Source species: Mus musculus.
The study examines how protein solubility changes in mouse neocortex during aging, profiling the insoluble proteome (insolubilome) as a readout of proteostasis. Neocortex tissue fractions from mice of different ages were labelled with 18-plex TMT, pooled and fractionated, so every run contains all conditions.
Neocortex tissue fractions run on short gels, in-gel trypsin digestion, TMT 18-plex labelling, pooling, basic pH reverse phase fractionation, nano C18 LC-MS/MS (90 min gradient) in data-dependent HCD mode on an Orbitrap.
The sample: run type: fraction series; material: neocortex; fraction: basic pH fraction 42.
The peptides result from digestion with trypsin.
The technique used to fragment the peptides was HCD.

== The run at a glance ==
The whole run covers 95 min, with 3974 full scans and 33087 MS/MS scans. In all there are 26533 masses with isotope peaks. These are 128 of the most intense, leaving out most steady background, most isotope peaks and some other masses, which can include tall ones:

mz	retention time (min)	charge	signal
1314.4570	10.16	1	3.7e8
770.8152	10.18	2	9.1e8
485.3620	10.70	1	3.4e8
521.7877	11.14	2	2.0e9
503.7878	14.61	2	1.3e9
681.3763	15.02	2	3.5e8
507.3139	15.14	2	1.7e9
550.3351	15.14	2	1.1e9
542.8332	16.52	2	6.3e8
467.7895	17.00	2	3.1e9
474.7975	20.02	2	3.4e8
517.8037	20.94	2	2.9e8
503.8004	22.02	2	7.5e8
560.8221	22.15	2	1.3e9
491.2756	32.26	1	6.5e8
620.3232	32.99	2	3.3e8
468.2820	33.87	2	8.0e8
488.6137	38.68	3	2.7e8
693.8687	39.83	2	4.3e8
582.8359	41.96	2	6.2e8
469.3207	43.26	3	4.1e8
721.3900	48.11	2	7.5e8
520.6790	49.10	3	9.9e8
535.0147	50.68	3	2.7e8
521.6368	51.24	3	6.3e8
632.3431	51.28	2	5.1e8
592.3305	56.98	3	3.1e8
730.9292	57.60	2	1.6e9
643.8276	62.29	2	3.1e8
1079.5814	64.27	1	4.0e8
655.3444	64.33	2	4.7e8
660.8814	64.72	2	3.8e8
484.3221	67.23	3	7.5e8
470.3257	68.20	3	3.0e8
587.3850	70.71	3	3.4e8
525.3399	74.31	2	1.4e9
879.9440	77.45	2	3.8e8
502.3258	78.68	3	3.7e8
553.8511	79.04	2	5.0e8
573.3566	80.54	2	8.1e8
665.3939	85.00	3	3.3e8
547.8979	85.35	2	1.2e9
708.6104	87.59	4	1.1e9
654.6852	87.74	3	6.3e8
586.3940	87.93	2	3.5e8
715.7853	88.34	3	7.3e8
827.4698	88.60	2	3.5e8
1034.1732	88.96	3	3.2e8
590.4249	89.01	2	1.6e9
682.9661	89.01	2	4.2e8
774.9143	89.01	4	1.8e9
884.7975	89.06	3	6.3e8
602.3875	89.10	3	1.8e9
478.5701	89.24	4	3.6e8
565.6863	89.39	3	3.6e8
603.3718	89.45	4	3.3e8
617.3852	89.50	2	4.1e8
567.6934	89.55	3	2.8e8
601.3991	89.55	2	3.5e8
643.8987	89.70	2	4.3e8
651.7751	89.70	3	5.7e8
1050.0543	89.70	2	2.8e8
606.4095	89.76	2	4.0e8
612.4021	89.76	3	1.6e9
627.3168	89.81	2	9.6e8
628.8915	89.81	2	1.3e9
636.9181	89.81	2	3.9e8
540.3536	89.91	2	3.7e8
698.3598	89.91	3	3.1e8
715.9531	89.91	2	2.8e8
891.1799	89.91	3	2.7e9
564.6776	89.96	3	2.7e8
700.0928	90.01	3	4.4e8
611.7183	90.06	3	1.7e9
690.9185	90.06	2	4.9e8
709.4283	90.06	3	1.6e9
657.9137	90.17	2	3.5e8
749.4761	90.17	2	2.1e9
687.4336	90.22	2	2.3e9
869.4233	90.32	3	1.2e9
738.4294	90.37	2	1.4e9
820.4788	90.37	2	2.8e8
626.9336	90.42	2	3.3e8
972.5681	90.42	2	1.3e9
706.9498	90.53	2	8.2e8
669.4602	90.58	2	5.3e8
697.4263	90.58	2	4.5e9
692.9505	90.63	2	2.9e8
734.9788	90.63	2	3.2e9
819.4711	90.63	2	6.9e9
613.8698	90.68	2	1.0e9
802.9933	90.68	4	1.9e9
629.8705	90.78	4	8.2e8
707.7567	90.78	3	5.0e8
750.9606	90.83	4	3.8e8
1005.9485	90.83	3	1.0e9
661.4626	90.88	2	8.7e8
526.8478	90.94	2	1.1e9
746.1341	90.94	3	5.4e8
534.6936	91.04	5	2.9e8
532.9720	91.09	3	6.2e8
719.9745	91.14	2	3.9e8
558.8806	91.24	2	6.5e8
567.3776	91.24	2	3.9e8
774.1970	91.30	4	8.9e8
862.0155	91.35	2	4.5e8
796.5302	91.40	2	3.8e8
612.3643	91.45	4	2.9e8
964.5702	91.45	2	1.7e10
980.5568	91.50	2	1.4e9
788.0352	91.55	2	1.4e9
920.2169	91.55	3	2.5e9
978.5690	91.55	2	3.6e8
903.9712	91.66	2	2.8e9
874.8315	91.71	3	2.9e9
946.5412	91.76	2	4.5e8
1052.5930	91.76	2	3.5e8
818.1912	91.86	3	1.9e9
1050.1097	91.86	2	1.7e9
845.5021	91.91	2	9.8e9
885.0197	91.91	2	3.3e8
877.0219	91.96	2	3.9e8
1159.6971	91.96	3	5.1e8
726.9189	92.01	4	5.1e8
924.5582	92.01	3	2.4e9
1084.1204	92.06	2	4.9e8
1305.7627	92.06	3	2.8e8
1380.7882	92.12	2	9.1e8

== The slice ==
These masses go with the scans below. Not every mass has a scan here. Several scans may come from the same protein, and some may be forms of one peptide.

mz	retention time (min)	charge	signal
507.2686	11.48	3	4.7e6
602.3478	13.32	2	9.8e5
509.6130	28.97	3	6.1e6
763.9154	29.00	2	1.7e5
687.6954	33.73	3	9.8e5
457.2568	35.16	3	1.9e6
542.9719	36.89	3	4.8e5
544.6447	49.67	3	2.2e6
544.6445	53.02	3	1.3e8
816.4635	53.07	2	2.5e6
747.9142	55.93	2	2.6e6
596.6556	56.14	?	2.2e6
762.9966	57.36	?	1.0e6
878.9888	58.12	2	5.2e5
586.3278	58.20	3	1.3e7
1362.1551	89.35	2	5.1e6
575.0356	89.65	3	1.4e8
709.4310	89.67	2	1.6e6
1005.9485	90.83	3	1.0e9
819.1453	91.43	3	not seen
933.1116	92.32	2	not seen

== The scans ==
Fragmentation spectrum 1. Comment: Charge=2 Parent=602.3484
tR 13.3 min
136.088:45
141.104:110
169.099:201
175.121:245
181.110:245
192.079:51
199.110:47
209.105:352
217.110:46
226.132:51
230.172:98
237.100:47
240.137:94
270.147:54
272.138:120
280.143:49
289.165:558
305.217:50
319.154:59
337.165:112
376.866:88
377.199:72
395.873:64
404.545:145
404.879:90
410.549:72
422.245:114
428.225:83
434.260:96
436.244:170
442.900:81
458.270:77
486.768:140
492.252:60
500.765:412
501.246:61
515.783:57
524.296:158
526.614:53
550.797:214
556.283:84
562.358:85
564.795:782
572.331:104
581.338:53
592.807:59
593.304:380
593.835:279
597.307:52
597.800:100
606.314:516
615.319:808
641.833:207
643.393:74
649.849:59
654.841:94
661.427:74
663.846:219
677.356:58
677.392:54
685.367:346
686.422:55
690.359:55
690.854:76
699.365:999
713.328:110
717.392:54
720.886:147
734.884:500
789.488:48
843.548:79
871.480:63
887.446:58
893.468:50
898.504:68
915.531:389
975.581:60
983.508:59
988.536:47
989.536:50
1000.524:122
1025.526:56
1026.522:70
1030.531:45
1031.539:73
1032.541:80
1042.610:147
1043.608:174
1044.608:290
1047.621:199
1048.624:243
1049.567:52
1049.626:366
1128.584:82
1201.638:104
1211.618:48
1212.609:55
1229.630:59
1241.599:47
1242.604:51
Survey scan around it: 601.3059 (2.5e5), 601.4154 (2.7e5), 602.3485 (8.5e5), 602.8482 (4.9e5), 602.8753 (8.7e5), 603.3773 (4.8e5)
Marked peaks: 175.12: y1 +R, 289.17: y2 +N, 501.25: y4 +PD, 434.26: b1 +[TMTpro]-E, 915.53: b5, 458.27: b5^2, 272.14: y2-NH3, 686.42: b3-NH3, 898.50: b5-NH3, 593.84: prec-NH3^2, 305.22: tag ion
Possible identities:
#1 [TMTpro]-ELRPDNR | very likely, 90%

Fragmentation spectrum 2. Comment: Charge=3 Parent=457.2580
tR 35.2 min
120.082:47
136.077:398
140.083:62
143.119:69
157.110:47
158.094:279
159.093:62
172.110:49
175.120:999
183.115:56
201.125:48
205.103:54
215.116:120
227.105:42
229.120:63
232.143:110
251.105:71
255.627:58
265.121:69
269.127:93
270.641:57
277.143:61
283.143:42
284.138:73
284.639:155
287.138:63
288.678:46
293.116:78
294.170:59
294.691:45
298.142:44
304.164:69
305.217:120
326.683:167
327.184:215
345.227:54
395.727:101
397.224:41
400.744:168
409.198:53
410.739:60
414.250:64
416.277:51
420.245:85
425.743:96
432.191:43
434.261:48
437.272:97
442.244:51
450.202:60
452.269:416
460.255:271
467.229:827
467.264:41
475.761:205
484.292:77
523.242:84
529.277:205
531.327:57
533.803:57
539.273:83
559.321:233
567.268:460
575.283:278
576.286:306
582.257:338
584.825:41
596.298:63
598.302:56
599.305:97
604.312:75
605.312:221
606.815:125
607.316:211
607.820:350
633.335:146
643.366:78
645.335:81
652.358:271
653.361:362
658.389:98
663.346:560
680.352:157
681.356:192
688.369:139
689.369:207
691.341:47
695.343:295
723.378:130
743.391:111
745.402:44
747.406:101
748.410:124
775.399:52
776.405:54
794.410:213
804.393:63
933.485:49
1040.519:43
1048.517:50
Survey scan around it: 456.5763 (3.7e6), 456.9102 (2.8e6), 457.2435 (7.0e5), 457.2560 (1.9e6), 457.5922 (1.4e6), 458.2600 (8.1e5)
Marked peaks: 175.12: y1 +R, 304.16: y2 +E, 467.23: y3 +Y, 582.26: y4 +D, 695.34: y5 +L, 794.41: y6 +V, 475.76: y7^2 +R, 420.25: b1 +[TMTpro]-D, 288.68: b2^2 +R, 452.27: b5^2 +VLD, 533.80: b6^2 +Y, 157.11: y1-H2O, 158.09: y1-NH3, 287.14: y2-NH3, 450.20: y3-NH3, 776.41: y6-H2O, 933.49: y7-NH3, 559.32: b2-NH3, 658.39: b3-NH3, 484.29: internal RVLD, 136.08: Y immonium, 305.22: tag ion
Possible identities:
#1 [TMTpro]-DRVLDYER | near certain, 99%

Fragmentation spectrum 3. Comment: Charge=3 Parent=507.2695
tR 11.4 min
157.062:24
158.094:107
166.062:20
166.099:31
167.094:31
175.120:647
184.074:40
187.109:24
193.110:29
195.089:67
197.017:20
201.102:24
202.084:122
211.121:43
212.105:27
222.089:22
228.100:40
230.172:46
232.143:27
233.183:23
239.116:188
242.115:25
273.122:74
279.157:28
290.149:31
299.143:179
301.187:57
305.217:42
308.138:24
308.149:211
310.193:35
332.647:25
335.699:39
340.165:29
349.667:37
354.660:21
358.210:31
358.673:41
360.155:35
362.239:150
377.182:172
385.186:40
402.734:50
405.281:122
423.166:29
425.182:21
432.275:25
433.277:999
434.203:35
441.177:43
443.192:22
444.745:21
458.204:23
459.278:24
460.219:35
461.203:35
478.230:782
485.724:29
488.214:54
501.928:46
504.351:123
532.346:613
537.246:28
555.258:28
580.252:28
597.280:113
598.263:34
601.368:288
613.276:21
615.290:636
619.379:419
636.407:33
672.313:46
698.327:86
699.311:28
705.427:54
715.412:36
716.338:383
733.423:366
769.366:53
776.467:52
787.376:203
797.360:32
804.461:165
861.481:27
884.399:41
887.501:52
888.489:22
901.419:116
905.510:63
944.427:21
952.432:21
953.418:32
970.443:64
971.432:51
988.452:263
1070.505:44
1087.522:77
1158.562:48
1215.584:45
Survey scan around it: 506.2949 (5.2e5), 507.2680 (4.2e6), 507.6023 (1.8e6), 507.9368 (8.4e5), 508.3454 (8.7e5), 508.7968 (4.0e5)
Marked peaks: 175.12: y1 +R, 290.15: y2 +D, 377.18: y3 +S, 478.23: y4 +T, 615.29: y5 +H, 308.15: y5^2, 716.34: y6 +T, 358.67: y6^2, 787.38: y7 +A, 901.42: y8 +N, 988.45: y9 +S, 1087.52: y10 +V, 1158.56: y11 +A, 362.24: b1 +[TMTpro]-G, 433.28: b2 +A, 532.35: b3 +V, 619.38: b4 +S, 733.42: b5 +N, 804.46: b6 +A, 905.51: b7 +T, 158.09: y1-NH3, 273.12: y2-NH3, 360.16: y3-NH3, 460.22: y4-H2O, 461.20: y4-NH3, 597.28: y5-H2O, 598.26: y5-NH3, 299.14: y5-H2O^2, 698.33: y6-H2O, 699.31: y6-NH3, 349.67: y6-H2O^2, 769.37: y7-H2O, 385.19: y7-H2O^2, 884.40: y8-NH3, 970.44: y9-H2O, 971.43: y9-NH3, 485.72: y9-H2O^2, 1070.51: y10-NH3, 601.37: b4-H2O, 715.41: b5-H2O, 887.50: b7-H2O, 888.49: b7-NH3, 405.28: a2, 504.35: a3, 705.43: a5, 776.47: a6, 184.07: internal SN-H2O, 187.11: internal VS, 202.08: internal SN, 211.12: internal TH-CO, 239.12: internal TH, 340.17: internal THT, 441.18: internal HTSD, 305.22: tag ion
Possible identities:
#1 [TMTpro]-GAVSNATHTSDR | near certain, 99%

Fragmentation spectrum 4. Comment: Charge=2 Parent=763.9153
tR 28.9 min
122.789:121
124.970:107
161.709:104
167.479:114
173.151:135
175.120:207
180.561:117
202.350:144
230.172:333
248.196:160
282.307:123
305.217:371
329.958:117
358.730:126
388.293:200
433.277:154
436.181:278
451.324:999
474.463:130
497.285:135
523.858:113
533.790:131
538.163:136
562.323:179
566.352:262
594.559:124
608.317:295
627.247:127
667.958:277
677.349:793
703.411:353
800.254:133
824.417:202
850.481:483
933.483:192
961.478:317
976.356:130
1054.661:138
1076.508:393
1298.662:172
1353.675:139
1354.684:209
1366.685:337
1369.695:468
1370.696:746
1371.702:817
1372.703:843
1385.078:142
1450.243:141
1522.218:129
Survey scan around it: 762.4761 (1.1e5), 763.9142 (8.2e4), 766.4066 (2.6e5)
Marked peaks: 451.32: y1 +K[TMTpro], 566.35: y2 +D, 703.41: y3 +H, 850.48: y4 +F, 433.28: b1 +[TMTpro]-Q, 562.32: b2 +E, 677.35: b3 +D, 824.42: b4 +F, 961.48: b5 +H, 1076.51: b6 +D, 933.48: a5, 305.22: tag ion
Possible identities:
#1 [TMTpro]-QEDFHDK[TMTpro] | near certain, 99%

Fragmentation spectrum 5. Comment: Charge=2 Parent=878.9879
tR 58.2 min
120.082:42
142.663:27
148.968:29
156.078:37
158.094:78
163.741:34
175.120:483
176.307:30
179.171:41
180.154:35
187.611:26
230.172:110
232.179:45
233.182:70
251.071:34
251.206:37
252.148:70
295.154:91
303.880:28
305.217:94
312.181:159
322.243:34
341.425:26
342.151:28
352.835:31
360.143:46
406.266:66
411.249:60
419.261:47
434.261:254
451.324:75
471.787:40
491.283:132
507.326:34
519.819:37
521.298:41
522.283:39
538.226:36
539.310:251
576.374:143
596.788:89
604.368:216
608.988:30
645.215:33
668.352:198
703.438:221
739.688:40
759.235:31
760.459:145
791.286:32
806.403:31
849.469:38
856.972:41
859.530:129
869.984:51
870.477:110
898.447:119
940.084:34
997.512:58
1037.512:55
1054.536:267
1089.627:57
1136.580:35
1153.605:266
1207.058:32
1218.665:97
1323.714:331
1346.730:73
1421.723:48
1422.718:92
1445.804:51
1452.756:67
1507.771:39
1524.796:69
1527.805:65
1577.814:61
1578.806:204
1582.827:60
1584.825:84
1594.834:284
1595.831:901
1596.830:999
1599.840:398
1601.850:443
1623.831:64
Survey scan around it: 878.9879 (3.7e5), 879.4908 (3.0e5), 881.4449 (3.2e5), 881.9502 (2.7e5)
Marked peaks: 175.12: y1 +R, 312.18: y2 +H, 411.25: y3 +V, 539.31: y4 +Q, 668.35: y5 +E, 898.45: y7 +TE, 997.51: y8 +V, 1054.54: y9 +G, 1153.61: y10 +V, 1323.71: y12 +GI, 434.26: b1 +[TMTpro]-E, 491.28: b2 +G, 604.37: b3 +I, 703.44: b4 +V, 760.46: b5 +G, 859.53: b6 +V, 1089.63: b8 +TE, 1218.67: b9 +E, 1346.73: b10 +Q, 1445.80: b11 +V, 158.09: y1-NH3, 295.15: y2-NH3, 521.30: y4-H2O, 522.28: y4-NH3, 1037.51: y9-NH3, 1136.58: y10-NH3, 406.27: a1, 576.37: a3, 869.98: prec-H2O^2, 870.48: prec-NH3^2, 360.14: internal TEE, 305.22: tag ion
Possible identities:
#1 [TMTpro]-EGIVGVTEEQVHR | near certain, 99%

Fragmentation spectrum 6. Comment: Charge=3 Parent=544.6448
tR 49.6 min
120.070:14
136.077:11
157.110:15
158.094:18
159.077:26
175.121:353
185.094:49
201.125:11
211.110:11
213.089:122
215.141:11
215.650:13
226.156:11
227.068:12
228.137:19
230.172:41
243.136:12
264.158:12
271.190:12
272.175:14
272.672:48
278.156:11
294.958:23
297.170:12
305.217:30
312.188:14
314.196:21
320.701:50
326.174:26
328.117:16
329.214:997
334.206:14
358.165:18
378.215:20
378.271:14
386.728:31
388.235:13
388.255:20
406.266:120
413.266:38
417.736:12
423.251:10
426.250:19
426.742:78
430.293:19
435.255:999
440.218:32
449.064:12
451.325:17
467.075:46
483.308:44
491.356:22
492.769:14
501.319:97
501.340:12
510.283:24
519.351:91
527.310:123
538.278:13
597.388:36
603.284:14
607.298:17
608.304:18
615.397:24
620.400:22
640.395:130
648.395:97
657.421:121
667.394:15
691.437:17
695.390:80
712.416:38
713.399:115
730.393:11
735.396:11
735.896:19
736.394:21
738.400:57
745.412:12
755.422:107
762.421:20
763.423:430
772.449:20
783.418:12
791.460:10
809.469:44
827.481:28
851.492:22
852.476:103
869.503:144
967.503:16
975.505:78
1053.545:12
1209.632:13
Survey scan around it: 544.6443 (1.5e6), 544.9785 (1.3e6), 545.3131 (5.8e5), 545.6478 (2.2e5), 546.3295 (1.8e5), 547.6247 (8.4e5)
Marked peaks: 175.12: y1 +R, 430.29: y3 +VR, 215.65: y3^2, 272.67: y4^2 +N, 657.42: y5 +L, 329.21: y5^2, 772.45: y6 +D, 386.73: y6^2, 869.50: y7 +P, 435.26: y7^2, 492.77: y8^2 +D, 406.27: b1 +[TMTpro]-T, 519.35: b2 +L, 648.40: b3 +E, 763.42: b4 +D, 975.51: b6 +PD, 157.11: y1-H2O, 158.09: y1-NH3, 314.20: y2-NH3, 413.27: y3-NH3, 527.31: y4-NH3, 264.16: y4-NH3^2, 640.40: y5-NH3, 320.70: y5-NH3^2, 755.42: y6-NH3, 378.22: y6-NH3^2, 851.49: y7-H2O, 852.48: y7-NH3, 426.25: y7-H2O^2, 426.74: y7-NH3^2, 967.50: y8-NH3, 1209.63: y10-NH3, 501.34: b2-H2O, 745.41: b4-H2O, 378.27: a1, 491.36: a2, 620.40: a3, 185.09: internal DP-CO, 213.09: internal DP, 215.14: internal LE-CO, 228.14: internal LN, 243.14: internal LE, 326.17: internal PDL, 328.12: internal DPD, 358.17: internal LED, 440.22: internal PDLN, 483.31: internal LNVR, 695.39: internal PDLNVR, 305.22: tag ion
Possible identities:
#1 [TMTpro]-TLEDPDLNVRR | near certain, 99%

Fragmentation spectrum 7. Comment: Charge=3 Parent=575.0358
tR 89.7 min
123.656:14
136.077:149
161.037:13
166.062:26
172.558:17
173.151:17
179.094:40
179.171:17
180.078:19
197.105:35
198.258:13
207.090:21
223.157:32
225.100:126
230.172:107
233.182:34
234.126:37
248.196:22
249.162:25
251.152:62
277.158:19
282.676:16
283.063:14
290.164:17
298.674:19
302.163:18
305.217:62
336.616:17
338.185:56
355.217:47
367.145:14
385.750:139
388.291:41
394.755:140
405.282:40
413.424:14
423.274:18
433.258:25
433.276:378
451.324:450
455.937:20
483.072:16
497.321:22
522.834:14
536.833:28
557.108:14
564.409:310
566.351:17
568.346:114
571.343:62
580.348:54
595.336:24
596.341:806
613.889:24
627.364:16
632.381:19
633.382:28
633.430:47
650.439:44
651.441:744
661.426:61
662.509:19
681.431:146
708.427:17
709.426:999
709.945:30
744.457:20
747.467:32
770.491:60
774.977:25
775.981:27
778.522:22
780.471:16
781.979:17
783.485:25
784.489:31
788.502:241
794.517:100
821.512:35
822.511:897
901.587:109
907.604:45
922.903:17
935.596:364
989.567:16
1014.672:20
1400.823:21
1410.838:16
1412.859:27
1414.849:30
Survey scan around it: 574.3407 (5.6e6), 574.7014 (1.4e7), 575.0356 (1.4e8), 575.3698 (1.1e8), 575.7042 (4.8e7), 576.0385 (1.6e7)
Marked peaks: 451.32: y1 +K[TMTpro], 564.41: y2 +L, 651.44: y3 +S, 788.50: y4 +H, 394.76: y4^2, 901.59: y5 +L, 1014.67: y6 +L, 433.28: b1 +[TMTpro]-Q, 596.34: b2 +Y, 709.43: b3 +L, 822.51: b4 +L, 935.60: b5 +L, 536.83: b6^2 +H, 580.35: b7^2 +S, 633.43: y3-H2O, 770.49: y4-H2O, 385.75: y4-H2O^2, 571.34: b7-H2O^2, 405.28: a1, 568.35: a2, 681.43: a3, 794.52: a4, 907.60: a5, 197.11: internal HS-CO, 207.09: internal HS-H2O, 223.16: internal LH-CO, 225.10: internal HS, 249.16: internal YL-CO, 251.15: internal LH, 277.16: internal YL, 338.19: internal LHS, 136.08: Y immonium, 305.22: tag ion
Possible identities:
#1 [TMTpro]-QYLLLHSLK[TMTpro] | near certain, 99%

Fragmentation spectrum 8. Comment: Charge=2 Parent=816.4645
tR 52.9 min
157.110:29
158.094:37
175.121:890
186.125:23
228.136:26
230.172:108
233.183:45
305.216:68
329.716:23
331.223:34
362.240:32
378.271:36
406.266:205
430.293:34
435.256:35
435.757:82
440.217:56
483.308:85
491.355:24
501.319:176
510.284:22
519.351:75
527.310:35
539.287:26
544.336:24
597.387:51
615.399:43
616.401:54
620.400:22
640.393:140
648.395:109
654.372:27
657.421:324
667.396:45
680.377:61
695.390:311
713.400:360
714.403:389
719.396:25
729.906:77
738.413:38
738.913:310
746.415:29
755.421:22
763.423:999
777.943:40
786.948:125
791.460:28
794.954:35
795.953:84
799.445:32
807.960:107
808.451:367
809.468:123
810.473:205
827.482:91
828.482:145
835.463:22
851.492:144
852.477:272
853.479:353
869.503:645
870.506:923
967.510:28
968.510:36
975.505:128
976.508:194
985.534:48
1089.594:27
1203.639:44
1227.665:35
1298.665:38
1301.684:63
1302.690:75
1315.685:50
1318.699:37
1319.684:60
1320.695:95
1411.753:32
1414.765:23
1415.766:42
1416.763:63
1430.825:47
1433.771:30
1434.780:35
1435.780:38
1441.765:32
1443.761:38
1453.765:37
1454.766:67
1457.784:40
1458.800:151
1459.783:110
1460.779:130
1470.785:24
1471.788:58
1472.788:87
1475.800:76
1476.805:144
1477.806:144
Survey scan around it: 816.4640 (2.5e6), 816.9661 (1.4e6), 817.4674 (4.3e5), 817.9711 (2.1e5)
The same neutral mass as scan 6, at another charge, but 3 min later. Recurring here: that scan's b3, b4, b6, y1, y3, y5, y7 and y7^2.
Marked peaks: 175.12: y1 +R, 331.22: y2 +R, 430.29: y3 +V, 544.34: y4 +N, 657.42: y5 +L, 869.50: y7 +PD, 435.26: y7^2, 406.27: b1 +[TMTpro]-T, 519.35: b2 +L, 648.40: b3 +E, 763.42: b4 +D, 975.51: b6 +PD, 157.11: y1-H2O, 158.09: y1-NH3, 527.31: y4-NH3, 640.39: y5-NH3, 755.42: y6-NH3, 851.49: y7-H2O, 852.48: y7-NH3, 967.51: y8-NH3, 378.27: a1, 491.36: a2, 620.40: a3, 440.22: internal PDLN, 483.31: internal LNVR, 539.29: internal PDLNV, 695.39: internal PDLNVR, 305.22: tag ion
Possible identities:
#1 [TMTpro]-TLEDPDLNVRR | near certain, 99%

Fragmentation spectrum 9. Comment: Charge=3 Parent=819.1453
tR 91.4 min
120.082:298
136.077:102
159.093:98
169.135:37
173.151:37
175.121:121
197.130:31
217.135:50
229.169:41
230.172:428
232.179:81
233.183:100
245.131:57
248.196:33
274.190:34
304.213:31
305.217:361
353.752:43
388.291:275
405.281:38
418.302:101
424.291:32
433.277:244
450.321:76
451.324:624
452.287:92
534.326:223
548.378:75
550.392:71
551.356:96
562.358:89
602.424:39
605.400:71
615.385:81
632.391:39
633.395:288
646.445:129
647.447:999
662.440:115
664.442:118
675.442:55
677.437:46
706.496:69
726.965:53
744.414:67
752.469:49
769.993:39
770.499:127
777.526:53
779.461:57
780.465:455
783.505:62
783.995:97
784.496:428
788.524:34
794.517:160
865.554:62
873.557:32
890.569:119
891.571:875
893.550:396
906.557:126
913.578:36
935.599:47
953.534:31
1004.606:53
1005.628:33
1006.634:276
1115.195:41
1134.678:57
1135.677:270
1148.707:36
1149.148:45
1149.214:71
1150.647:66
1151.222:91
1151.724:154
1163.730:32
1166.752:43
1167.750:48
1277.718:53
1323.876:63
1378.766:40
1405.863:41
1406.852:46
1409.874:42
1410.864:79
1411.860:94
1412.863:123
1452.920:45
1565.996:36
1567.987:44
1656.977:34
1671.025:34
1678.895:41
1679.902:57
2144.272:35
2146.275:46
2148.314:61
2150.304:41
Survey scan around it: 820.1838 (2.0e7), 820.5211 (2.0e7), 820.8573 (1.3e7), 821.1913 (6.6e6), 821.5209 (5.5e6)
Marked peaks: 451.32: y1 +K[TMTpro], 304.21: y2^2 +R, 706.50: y3 +V, 353.75: y3^2, 1277.72: y9, 1378.77: y10 +T, 1678.90: y12 +NW, 452.29: b1 +[TMTpro]-F, 551.36: b2 +V, 664.44: b3 +L, 777.53: b4 +I, 891.57: b5 +N, 873.56: b5-H2O, 424.29: a1, 120.08: F immonium, 159.09: W immonium, 305.22: tag ion, 1679.90: y12 M+1
Possible identities:
#1 [TMTpro]-FVLINWTGEGVNDVRK[TMTpro] | near certain, 99%

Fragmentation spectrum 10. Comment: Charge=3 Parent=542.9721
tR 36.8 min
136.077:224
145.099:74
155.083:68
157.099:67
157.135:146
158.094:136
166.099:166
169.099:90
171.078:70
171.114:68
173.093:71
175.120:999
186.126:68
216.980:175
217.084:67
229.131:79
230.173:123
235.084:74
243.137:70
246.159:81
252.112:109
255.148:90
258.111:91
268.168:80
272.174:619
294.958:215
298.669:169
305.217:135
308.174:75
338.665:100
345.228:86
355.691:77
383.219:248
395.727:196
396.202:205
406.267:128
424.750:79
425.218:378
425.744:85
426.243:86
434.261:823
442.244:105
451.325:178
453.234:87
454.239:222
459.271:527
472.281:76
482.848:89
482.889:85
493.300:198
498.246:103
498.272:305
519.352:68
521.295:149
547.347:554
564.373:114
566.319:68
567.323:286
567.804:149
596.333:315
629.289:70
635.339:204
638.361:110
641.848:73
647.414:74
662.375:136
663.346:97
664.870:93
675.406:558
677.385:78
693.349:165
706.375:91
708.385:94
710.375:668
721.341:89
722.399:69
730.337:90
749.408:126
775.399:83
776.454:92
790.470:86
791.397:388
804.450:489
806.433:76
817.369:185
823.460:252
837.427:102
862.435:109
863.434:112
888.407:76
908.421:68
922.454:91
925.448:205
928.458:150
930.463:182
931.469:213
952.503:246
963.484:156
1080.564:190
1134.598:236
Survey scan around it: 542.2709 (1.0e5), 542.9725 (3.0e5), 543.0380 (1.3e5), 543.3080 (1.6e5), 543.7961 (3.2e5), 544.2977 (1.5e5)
Marked peaks: 175.12: y1 +R, 246.16: y2 +A, 345.23: y3 +V, 459.27: y4 +N, 596.33: y5 +H, 298.67: y5^2, 710.38: y6 +N, 355.69: y6^2, 823.46: y7 +I, 952.50: y8 +E, 1080.56: y9 +Q, 434.26: b1 +[TMTpro]-E, 547.35: b2 +I, 675.41: b3 +Q, 804.45: b4 +E, 641.85: b8^2, 158.09: y1-NH3, 229.13: y2-NH3, 442.24: y4-NH3, 693.35: y6-NH3, 806.43: y7-NH3, 406.27: a1, 519.35: a2, 647.41: a3, 776.45: a4, 171.11: internal VA, 243.14: internal EI, 252.11: internal NH, 258.11: internal QE, 305.22: tag ion
Possible identities:
#1 [TMTpro]-EIQEINHNVAR | near certain, 99%

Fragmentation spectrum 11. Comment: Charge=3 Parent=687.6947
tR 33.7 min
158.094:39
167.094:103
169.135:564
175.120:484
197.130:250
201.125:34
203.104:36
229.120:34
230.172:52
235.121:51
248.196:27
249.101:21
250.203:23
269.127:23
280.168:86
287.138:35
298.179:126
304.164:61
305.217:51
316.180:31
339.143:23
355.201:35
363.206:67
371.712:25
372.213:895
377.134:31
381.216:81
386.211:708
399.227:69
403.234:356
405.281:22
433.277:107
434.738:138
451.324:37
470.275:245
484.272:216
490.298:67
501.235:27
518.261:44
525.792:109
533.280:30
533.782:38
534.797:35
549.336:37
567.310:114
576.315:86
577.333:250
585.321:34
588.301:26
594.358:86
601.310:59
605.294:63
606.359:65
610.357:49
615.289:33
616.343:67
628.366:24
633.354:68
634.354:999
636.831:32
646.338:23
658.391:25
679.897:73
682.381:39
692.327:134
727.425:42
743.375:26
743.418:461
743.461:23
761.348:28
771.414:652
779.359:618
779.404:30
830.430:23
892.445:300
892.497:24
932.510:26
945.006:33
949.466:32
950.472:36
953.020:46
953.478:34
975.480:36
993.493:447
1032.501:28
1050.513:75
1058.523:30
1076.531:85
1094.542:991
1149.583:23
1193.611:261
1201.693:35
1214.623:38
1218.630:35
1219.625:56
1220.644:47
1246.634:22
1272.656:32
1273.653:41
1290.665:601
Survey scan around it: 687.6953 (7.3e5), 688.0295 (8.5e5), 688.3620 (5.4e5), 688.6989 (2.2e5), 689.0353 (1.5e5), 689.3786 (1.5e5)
Marked peaks: 175.12: y1 +R, 304.16: y2 +E, 403.23: y3 +V, 518.26: y4 +D, 605.29: y5 +S, 692.33: y6 +S, 779.36: y7 +S, 892.45: y8 +I, 993.49: y9 +T, 1094.54: y10 +T, 1193.61: y11 +V, 1290.67: y12 +P, 433.28: b1 +[TMTpro]-Q, 490.30: b2 +G, 577.33: b3 +S, 634.35: b4 +G, 771.41: b5 +H, 386.21: b5^2, 434.74: b6^2 +P, 484.27: b7^2 +V, 534.80: b8^2 +T, 585.32: b9^2 +T, 158.09: y1-NH3, 287.14: y2-NH3, 501.24: y4-NH3, 761.35: y7-H2O, 975.48: y9-H2O, 1076.53: y10-H2O, 588.30: y11-H2O^2, 1272.66: y12-H2O, 636.83: y12-H2O^2, 616.34: b4-H2O, 525.79: b8-H2O^2, 576.32: b9-H2O^2, 633.35: b10-NH3^2, 405.28: a1, 549.34: a3, 606.36: a4, 743.42: a5, 169.14: internal PV-CO, 197.13: internal PV, 201.13: internal VT, 203.10: internal TT, 229.12: internal VE, 235.12: internal HP, 280.17: internal PVT-H2O, 298.18: internal PVT, 339.14: internal GSGH, 377.13: internal SSSD, 399.23: internal PVTT, 305.22: tag ion, 1273.65: y12-H2O M+1
Possible identities:
#1 [TMTpro]-QGSGHPVTTISSSDVER | near certain, 99%

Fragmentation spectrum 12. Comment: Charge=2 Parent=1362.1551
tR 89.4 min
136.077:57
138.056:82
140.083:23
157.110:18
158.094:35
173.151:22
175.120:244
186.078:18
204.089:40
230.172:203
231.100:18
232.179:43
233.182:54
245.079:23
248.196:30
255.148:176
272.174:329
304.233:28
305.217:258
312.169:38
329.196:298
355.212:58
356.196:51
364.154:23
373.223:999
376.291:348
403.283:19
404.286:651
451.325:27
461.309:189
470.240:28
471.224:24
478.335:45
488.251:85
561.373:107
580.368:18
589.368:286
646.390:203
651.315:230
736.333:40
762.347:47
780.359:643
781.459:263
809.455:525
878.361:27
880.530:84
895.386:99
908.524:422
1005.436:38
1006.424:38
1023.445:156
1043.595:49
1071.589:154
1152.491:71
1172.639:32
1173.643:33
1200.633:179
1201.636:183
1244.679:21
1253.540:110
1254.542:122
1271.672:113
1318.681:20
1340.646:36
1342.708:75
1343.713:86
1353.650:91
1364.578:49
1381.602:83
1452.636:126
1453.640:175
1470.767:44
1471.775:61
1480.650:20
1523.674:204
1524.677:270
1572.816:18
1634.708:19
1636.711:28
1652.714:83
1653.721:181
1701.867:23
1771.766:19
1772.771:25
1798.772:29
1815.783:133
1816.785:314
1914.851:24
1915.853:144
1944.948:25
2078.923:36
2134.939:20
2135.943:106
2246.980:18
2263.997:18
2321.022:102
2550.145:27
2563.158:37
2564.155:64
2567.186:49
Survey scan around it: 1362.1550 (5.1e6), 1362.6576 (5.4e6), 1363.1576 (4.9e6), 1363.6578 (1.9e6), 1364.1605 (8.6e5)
Marked peaks: 175.12: y1 +R, 272.17: y2 +P, 373.22: y3 +T, 488.25: y4 +D, 651.32: y5 +Y, 780.36: y6 +E, 895.39: y7 +D, 1023.45: y8 +Q, 1152.49: y9 +E, 1253.54: y10 +T, 1381.60: y11 +Q, 1452.64: y12 +A, 1523.67: y13 +A, 762.35: y13^2, 1652.71: y14 +E, 1815.78: y15 +Y, 1914.85: y16 +V, 2134.94: y18 +GY, 404.29: b1 +[TMTpro]-V, 461.31: b2 +G, 589.37: b3 +Q, 646.39: b4 +G, 809.46: b5 +Y, 908.52: b6 +V, 1071.59: b7 +Y, 1200.63: b8 +E, 1271.67: b9 +A, 1342.71: b10 +A, 1470.77: b11 +Q, 157.11: y1-H2O, 158.09: y1-NH3, 255.15: y2-NH3, 355.21: y3-H2O, 356.20: y3-NH3, 470.24: y4-H2O, 471.22: y4-NH3, 878.36: y7-NH3, 1005.44: y8-H2O, 1006.42: y8-NH3, 1364.58: y11-NH3, 1634.71: y14-H2O, 1798.77: y15-NH3, 376.29: a1, 561.37: a3, 781.46: a5, 880.53: a6, 1043.60: a7, 1172.64: a8, 1353.65: prec-NH3^2, 231.10: internal TE, 245.08: internal DE, 364.15: internal YEA, 136.08: Y immonium, 305.22: tag ion, 1173.64: a8 M+1, 1201.64: b8 M+1, 1254.54: y10 M+1, 1343.71: b10 M+1, 1453.64: y12 M+1, 1471.78: b11 M+1, 1524.68: y13 M+1
Possible identities:
#1 [TMTpro]-VGQGYVYEAAQTEQDEYDTPR | near certain, 99%

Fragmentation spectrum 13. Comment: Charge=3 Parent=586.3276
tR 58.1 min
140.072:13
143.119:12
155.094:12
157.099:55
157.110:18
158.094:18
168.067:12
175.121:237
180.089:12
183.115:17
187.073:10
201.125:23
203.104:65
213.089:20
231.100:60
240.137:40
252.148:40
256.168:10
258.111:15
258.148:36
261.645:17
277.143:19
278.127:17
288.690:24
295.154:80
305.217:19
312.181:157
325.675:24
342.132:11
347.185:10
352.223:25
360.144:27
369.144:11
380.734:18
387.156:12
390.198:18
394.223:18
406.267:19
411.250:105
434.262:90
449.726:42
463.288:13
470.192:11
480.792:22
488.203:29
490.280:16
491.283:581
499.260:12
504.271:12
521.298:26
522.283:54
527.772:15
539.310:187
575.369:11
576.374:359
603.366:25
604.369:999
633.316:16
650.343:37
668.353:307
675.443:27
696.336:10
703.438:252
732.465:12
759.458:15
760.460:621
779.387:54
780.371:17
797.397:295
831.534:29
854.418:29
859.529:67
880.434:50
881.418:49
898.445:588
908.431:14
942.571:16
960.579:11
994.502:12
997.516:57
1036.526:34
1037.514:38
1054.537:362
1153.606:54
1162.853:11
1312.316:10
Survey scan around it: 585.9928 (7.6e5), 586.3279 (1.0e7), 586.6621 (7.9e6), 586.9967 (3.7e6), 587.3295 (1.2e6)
Same neutral mass as scan 5, in a different charge state and at about the same time. The peaks in common include scan 5's y2, y3, y4, y5, y7, y8, y9 and y10.
Marked peaks: 175.12: y1 +R, 312.18: y2 +H, 411.25: y3 +V, 539.31: y4 +Q, 668.35: y5 +E, 797.40: y6 +E, 898.45: y7 +T, 449.73: y7^2, 997.52: y8 +V, 499.26: y8^2, 1054.54: y9 +G, 527.77: y9^2, 1153.61: y10 +V, 434.26: b1 +[TMTpro]-E, 491.28: b2 +G, 604.37: b3 +I, 703.44: b4 +V, 760.46: b5 +G, 859.53: b6 +V, 960.58: b7 +T, 157.11: y1-H2O, 158.09: y1-NH3, 295.15: y2-NH3, 394.22: y3-NH3, 521.30: y4-H2O, 522.28: y4-NH3, 261.65: y4-NH3^2, 650.34: y5-H2O, 325.68: y5-H2O^2, 779.39: y6-H2O, 780.37: y6-NH3, 390.20: y6-H2O^2, 880.43: y7-H2O, 881.42: y7-NH3, 1036.53: y9-H2O, 1037.51: y9-NH3, 942.57: b7-H2O, 406.27: a1, 463.29: a2, 576.37: a3, 675.44: a4, 732.47: a5, 831.53: a6, 157.10: internal VG, 183.12: internal VT-H2O, 201.13: internal VT, 203.10: internal TE-CO, 213.09: internal TE-H2O, 231.10: internal TE, 240.14: internal GVT-H2O, 256.17: internal VGV, 258.11: internal EQ, 258.15: internal GVT, 342.13: internal TEE-H2O, 360.14: internal TEE, 369.14: internal EEQ-H2O, 387.16: internal EEQ, 488.20: internal TEEQ, 305.22: tag ion
Possible identities:
#1 [TMTpro]-EGIVGVTEEQVHR | near certain, 99%

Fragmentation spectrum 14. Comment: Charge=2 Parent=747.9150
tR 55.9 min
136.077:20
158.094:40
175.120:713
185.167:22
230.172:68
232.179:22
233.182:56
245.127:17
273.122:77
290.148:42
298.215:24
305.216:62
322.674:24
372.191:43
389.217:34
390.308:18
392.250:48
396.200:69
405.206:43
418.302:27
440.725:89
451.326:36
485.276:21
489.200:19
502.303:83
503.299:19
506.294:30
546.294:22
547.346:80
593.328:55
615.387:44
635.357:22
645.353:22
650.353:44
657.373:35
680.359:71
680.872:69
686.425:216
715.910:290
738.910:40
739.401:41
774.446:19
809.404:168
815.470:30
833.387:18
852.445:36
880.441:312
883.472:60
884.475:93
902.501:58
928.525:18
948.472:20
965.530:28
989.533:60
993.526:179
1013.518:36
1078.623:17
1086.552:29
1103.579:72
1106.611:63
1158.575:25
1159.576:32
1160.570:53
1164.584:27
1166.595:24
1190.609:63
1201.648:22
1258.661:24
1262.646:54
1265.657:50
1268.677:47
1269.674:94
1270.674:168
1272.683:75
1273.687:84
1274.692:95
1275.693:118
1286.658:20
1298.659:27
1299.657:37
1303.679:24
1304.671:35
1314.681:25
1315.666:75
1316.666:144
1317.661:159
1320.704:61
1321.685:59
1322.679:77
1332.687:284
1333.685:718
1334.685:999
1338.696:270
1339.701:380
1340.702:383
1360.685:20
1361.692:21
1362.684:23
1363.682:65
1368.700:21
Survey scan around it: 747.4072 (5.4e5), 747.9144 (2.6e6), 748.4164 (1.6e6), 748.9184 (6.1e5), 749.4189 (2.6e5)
Marked peaks: 175.12: y1 +R, 290.15: y2 +D, 389.22: y3 +V, 502.30: y4 +L, 615.39: y5 +L, 686.43: y6 +A, 815.47: y7 +E, 902.50: y8 +S, 989.53: y9 +S, 1103.58: y10 +N, 392.25: b1 +[TMTpro]-S, 506.29: b2 +N, 593.33: b3 +S, 680.36: b4 +S, 809.40: b5 +E, 880.44: b6 +A, 993.53: b7 +L, 1106.61: b8 +L, 1320.70: b10 +VD, 158.09: y1-NH3, 273.12: y2-NH3, 372.19: y3-NH3, 485.28: y4-NH3, 1086.55: y10-NH3, 1303.68: b10-NH3, 852.45: a6, 965.53: a7, 738.91: prec-H2O^2, 739.40: prec-NH3^2, 298.22: internal ALL, 305.22: tag ion, 1304.67: b10-NH3 M+1
Possible identities:
#1 [TMTpro]-SNSSEALLVDR | near certain, 99%

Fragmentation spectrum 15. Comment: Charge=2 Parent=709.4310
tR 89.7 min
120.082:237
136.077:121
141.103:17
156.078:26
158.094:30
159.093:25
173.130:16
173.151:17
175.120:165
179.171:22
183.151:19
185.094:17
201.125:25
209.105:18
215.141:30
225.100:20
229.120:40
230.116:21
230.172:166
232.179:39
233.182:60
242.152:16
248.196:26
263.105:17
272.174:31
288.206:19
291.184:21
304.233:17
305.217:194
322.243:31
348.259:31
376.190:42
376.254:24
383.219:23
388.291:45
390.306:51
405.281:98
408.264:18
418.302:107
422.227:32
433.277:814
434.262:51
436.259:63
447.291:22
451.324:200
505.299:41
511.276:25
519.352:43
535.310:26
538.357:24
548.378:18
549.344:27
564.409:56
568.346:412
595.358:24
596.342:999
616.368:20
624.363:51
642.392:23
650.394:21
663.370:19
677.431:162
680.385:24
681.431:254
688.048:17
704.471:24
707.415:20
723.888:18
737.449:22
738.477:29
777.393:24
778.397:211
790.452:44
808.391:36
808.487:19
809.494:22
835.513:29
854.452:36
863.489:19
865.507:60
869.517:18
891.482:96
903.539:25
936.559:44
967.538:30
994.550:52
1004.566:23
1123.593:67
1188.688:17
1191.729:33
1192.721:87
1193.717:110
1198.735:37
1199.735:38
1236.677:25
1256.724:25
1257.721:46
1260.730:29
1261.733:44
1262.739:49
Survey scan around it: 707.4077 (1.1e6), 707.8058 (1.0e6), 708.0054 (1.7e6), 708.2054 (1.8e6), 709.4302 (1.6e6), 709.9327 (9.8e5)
Marked peaks: 451.32: y1 +K[TMTpro], 564.41: y2 +I, 738.48: y4 +SS, 869.52: y5 +M, 436.26: b1 +[TMTpro]-M, 549.34: b2 +L, 680.39: b3 +M, 854.45: b5 +SS, 967.54: b6 +I, 408.26: a1, 305.22: tag ion
Possible identities:
#1 [TMTpro]-MLMSSIK[TMTpro] | very likely, 90%

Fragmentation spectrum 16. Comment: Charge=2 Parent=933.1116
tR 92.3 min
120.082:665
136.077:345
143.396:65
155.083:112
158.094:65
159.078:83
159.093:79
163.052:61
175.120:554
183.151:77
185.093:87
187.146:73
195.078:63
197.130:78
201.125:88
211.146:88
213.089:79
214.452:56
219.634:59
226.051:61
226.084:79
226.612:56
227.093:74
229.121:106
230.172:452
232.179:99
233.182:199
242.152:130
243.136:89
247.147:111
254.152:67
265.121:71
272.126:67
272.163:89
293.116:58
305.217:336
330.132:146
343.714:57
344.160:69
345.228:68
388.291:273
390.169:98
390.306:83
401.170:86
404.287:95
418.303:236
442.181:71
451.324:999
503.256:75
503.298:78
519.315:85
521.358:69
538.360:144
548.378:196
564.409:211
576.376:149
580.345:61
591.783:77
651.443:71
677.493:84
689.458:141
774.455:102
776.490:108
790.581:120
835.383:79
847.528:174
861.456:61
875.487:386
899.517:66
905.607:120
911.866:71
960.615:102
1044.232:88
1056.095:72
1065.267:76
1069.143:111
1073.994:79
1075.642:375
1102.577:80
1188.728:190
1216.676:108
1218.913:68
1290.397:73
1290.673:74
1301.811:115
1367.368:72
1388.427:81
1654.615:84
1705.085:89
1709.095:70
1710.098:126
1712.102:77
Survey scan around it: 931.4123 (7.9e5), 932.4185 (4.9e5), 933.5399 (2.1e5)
Marked peaks: 451.32: y1 +K[TMTpro], 564.41: y2 +I, 677.49: y3 +L, 790.58: y4 +I, 905.61: y5 +D, 418.30: b1 +[TMTpro]-L, 576.38: b3 +GT, 689.46: b4 +L, 776.49: b5 +S, 847.53: b6 +A, 960.62: b7 +L, 1075.64: b8 +D, 1188.73: b9 +I, 1301.81: b10 +L, 390.31: a1, 548.38: a3, 254.15: internal GTL-H2O, 272.16: internal GTL, 305.22: tag ion
Possible identities:
#1 [TMTpro]-LGTLSALDILIK[TMTpro] | near certain, 99%

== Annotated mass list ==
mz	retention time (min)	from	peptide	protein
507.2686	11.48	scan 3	[TMTpro]-GAVSNATHTSDR	Bcar1
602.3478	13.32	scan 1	[TMTpro]-ELRPDNR	Wasf3
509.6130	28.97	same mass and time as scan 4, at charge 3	[TMTpro]-QEDFHDK[TMTpro]	Ylpm1
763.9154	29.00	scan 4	[TMTpro]-QEDFHDK[TMTpro]	Ylpm1
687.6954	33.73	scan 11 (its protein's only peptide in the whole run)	[TMTpro]-QGSGHPVTTISSSDVER	Parp12 (rests on one peptide)
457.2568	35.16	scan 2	[TMTpro]-DRVLDYER	Ylpm1
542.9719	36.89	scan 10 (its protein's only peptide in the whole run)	[TMTpro]-EIQEINHNVAR	Tekt1 (rests on one peptide)
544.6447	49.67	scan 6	[TMTpro]-TLEDPDLNVRR	Cand1
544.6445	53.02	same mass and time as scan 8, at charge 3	[TMTpro]-TLEDPDLNVRR	Cand1
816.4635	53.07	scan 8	[TMTpro]-TLEDPDLNVRR	Cand1
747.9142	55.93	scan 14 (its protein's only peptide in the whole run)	[TMTpro]-SNSSEALLVDR	Ccdc120 (rests on one peptide)
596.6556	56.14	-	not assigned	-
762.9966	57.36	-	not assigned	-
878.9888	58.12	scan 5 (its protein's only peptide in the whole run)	[TMTpro]-EGIVGVTEEQVHR	Sun2 (rests on one peptide)
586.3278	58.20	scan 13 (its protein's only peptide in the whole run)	[TMTpro]-EGIVGVTEEQVHR	Sun2 (rests on one peptide)
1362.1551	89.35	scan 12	[TMTpro]-VGQGYVYEAAQTEQDEYDTPR	Bcar1
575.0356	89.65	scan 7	[TMTpro]-QYLLLHSLK[TMTpro]	Cand1
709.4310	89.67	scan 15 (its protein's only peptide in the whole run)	[TMTpro]-MLMSSIK[TMTpro]	Impa1 (rests on one peptide)
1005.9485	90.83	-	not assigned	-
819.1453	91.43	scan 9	[TMTpro]-FVLINWTGEGVNDVRK[TMTpro]	Dbnl
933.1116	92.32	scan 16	[TMTpro]-LGTLSALDILIK[TMTpro]	Cand1

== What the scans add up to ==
- Scans 2 and 4: 2 peptides of YLP motif-containing protein 1 (Ylpm1, D3YWX2). These scans cover residues 1050-1056 and 1716-1723 of its 2139 residues.
- Scans 3 and 12: 2 peptides of Breast cancer anti-estrogen resistance protein 1 (Bcar1, Q61140). These scans cover residues 222-242 and 528-539 of its 874 residues.
- Scans 6, 7, 8 and 16: 3 peptides of Cullin-associated NEDD8-dissociated protein 1 (Cand1, Q6ZQ38). These scans cover residues 668-679, 906-914 and 1014-1024 of its 1230 residues.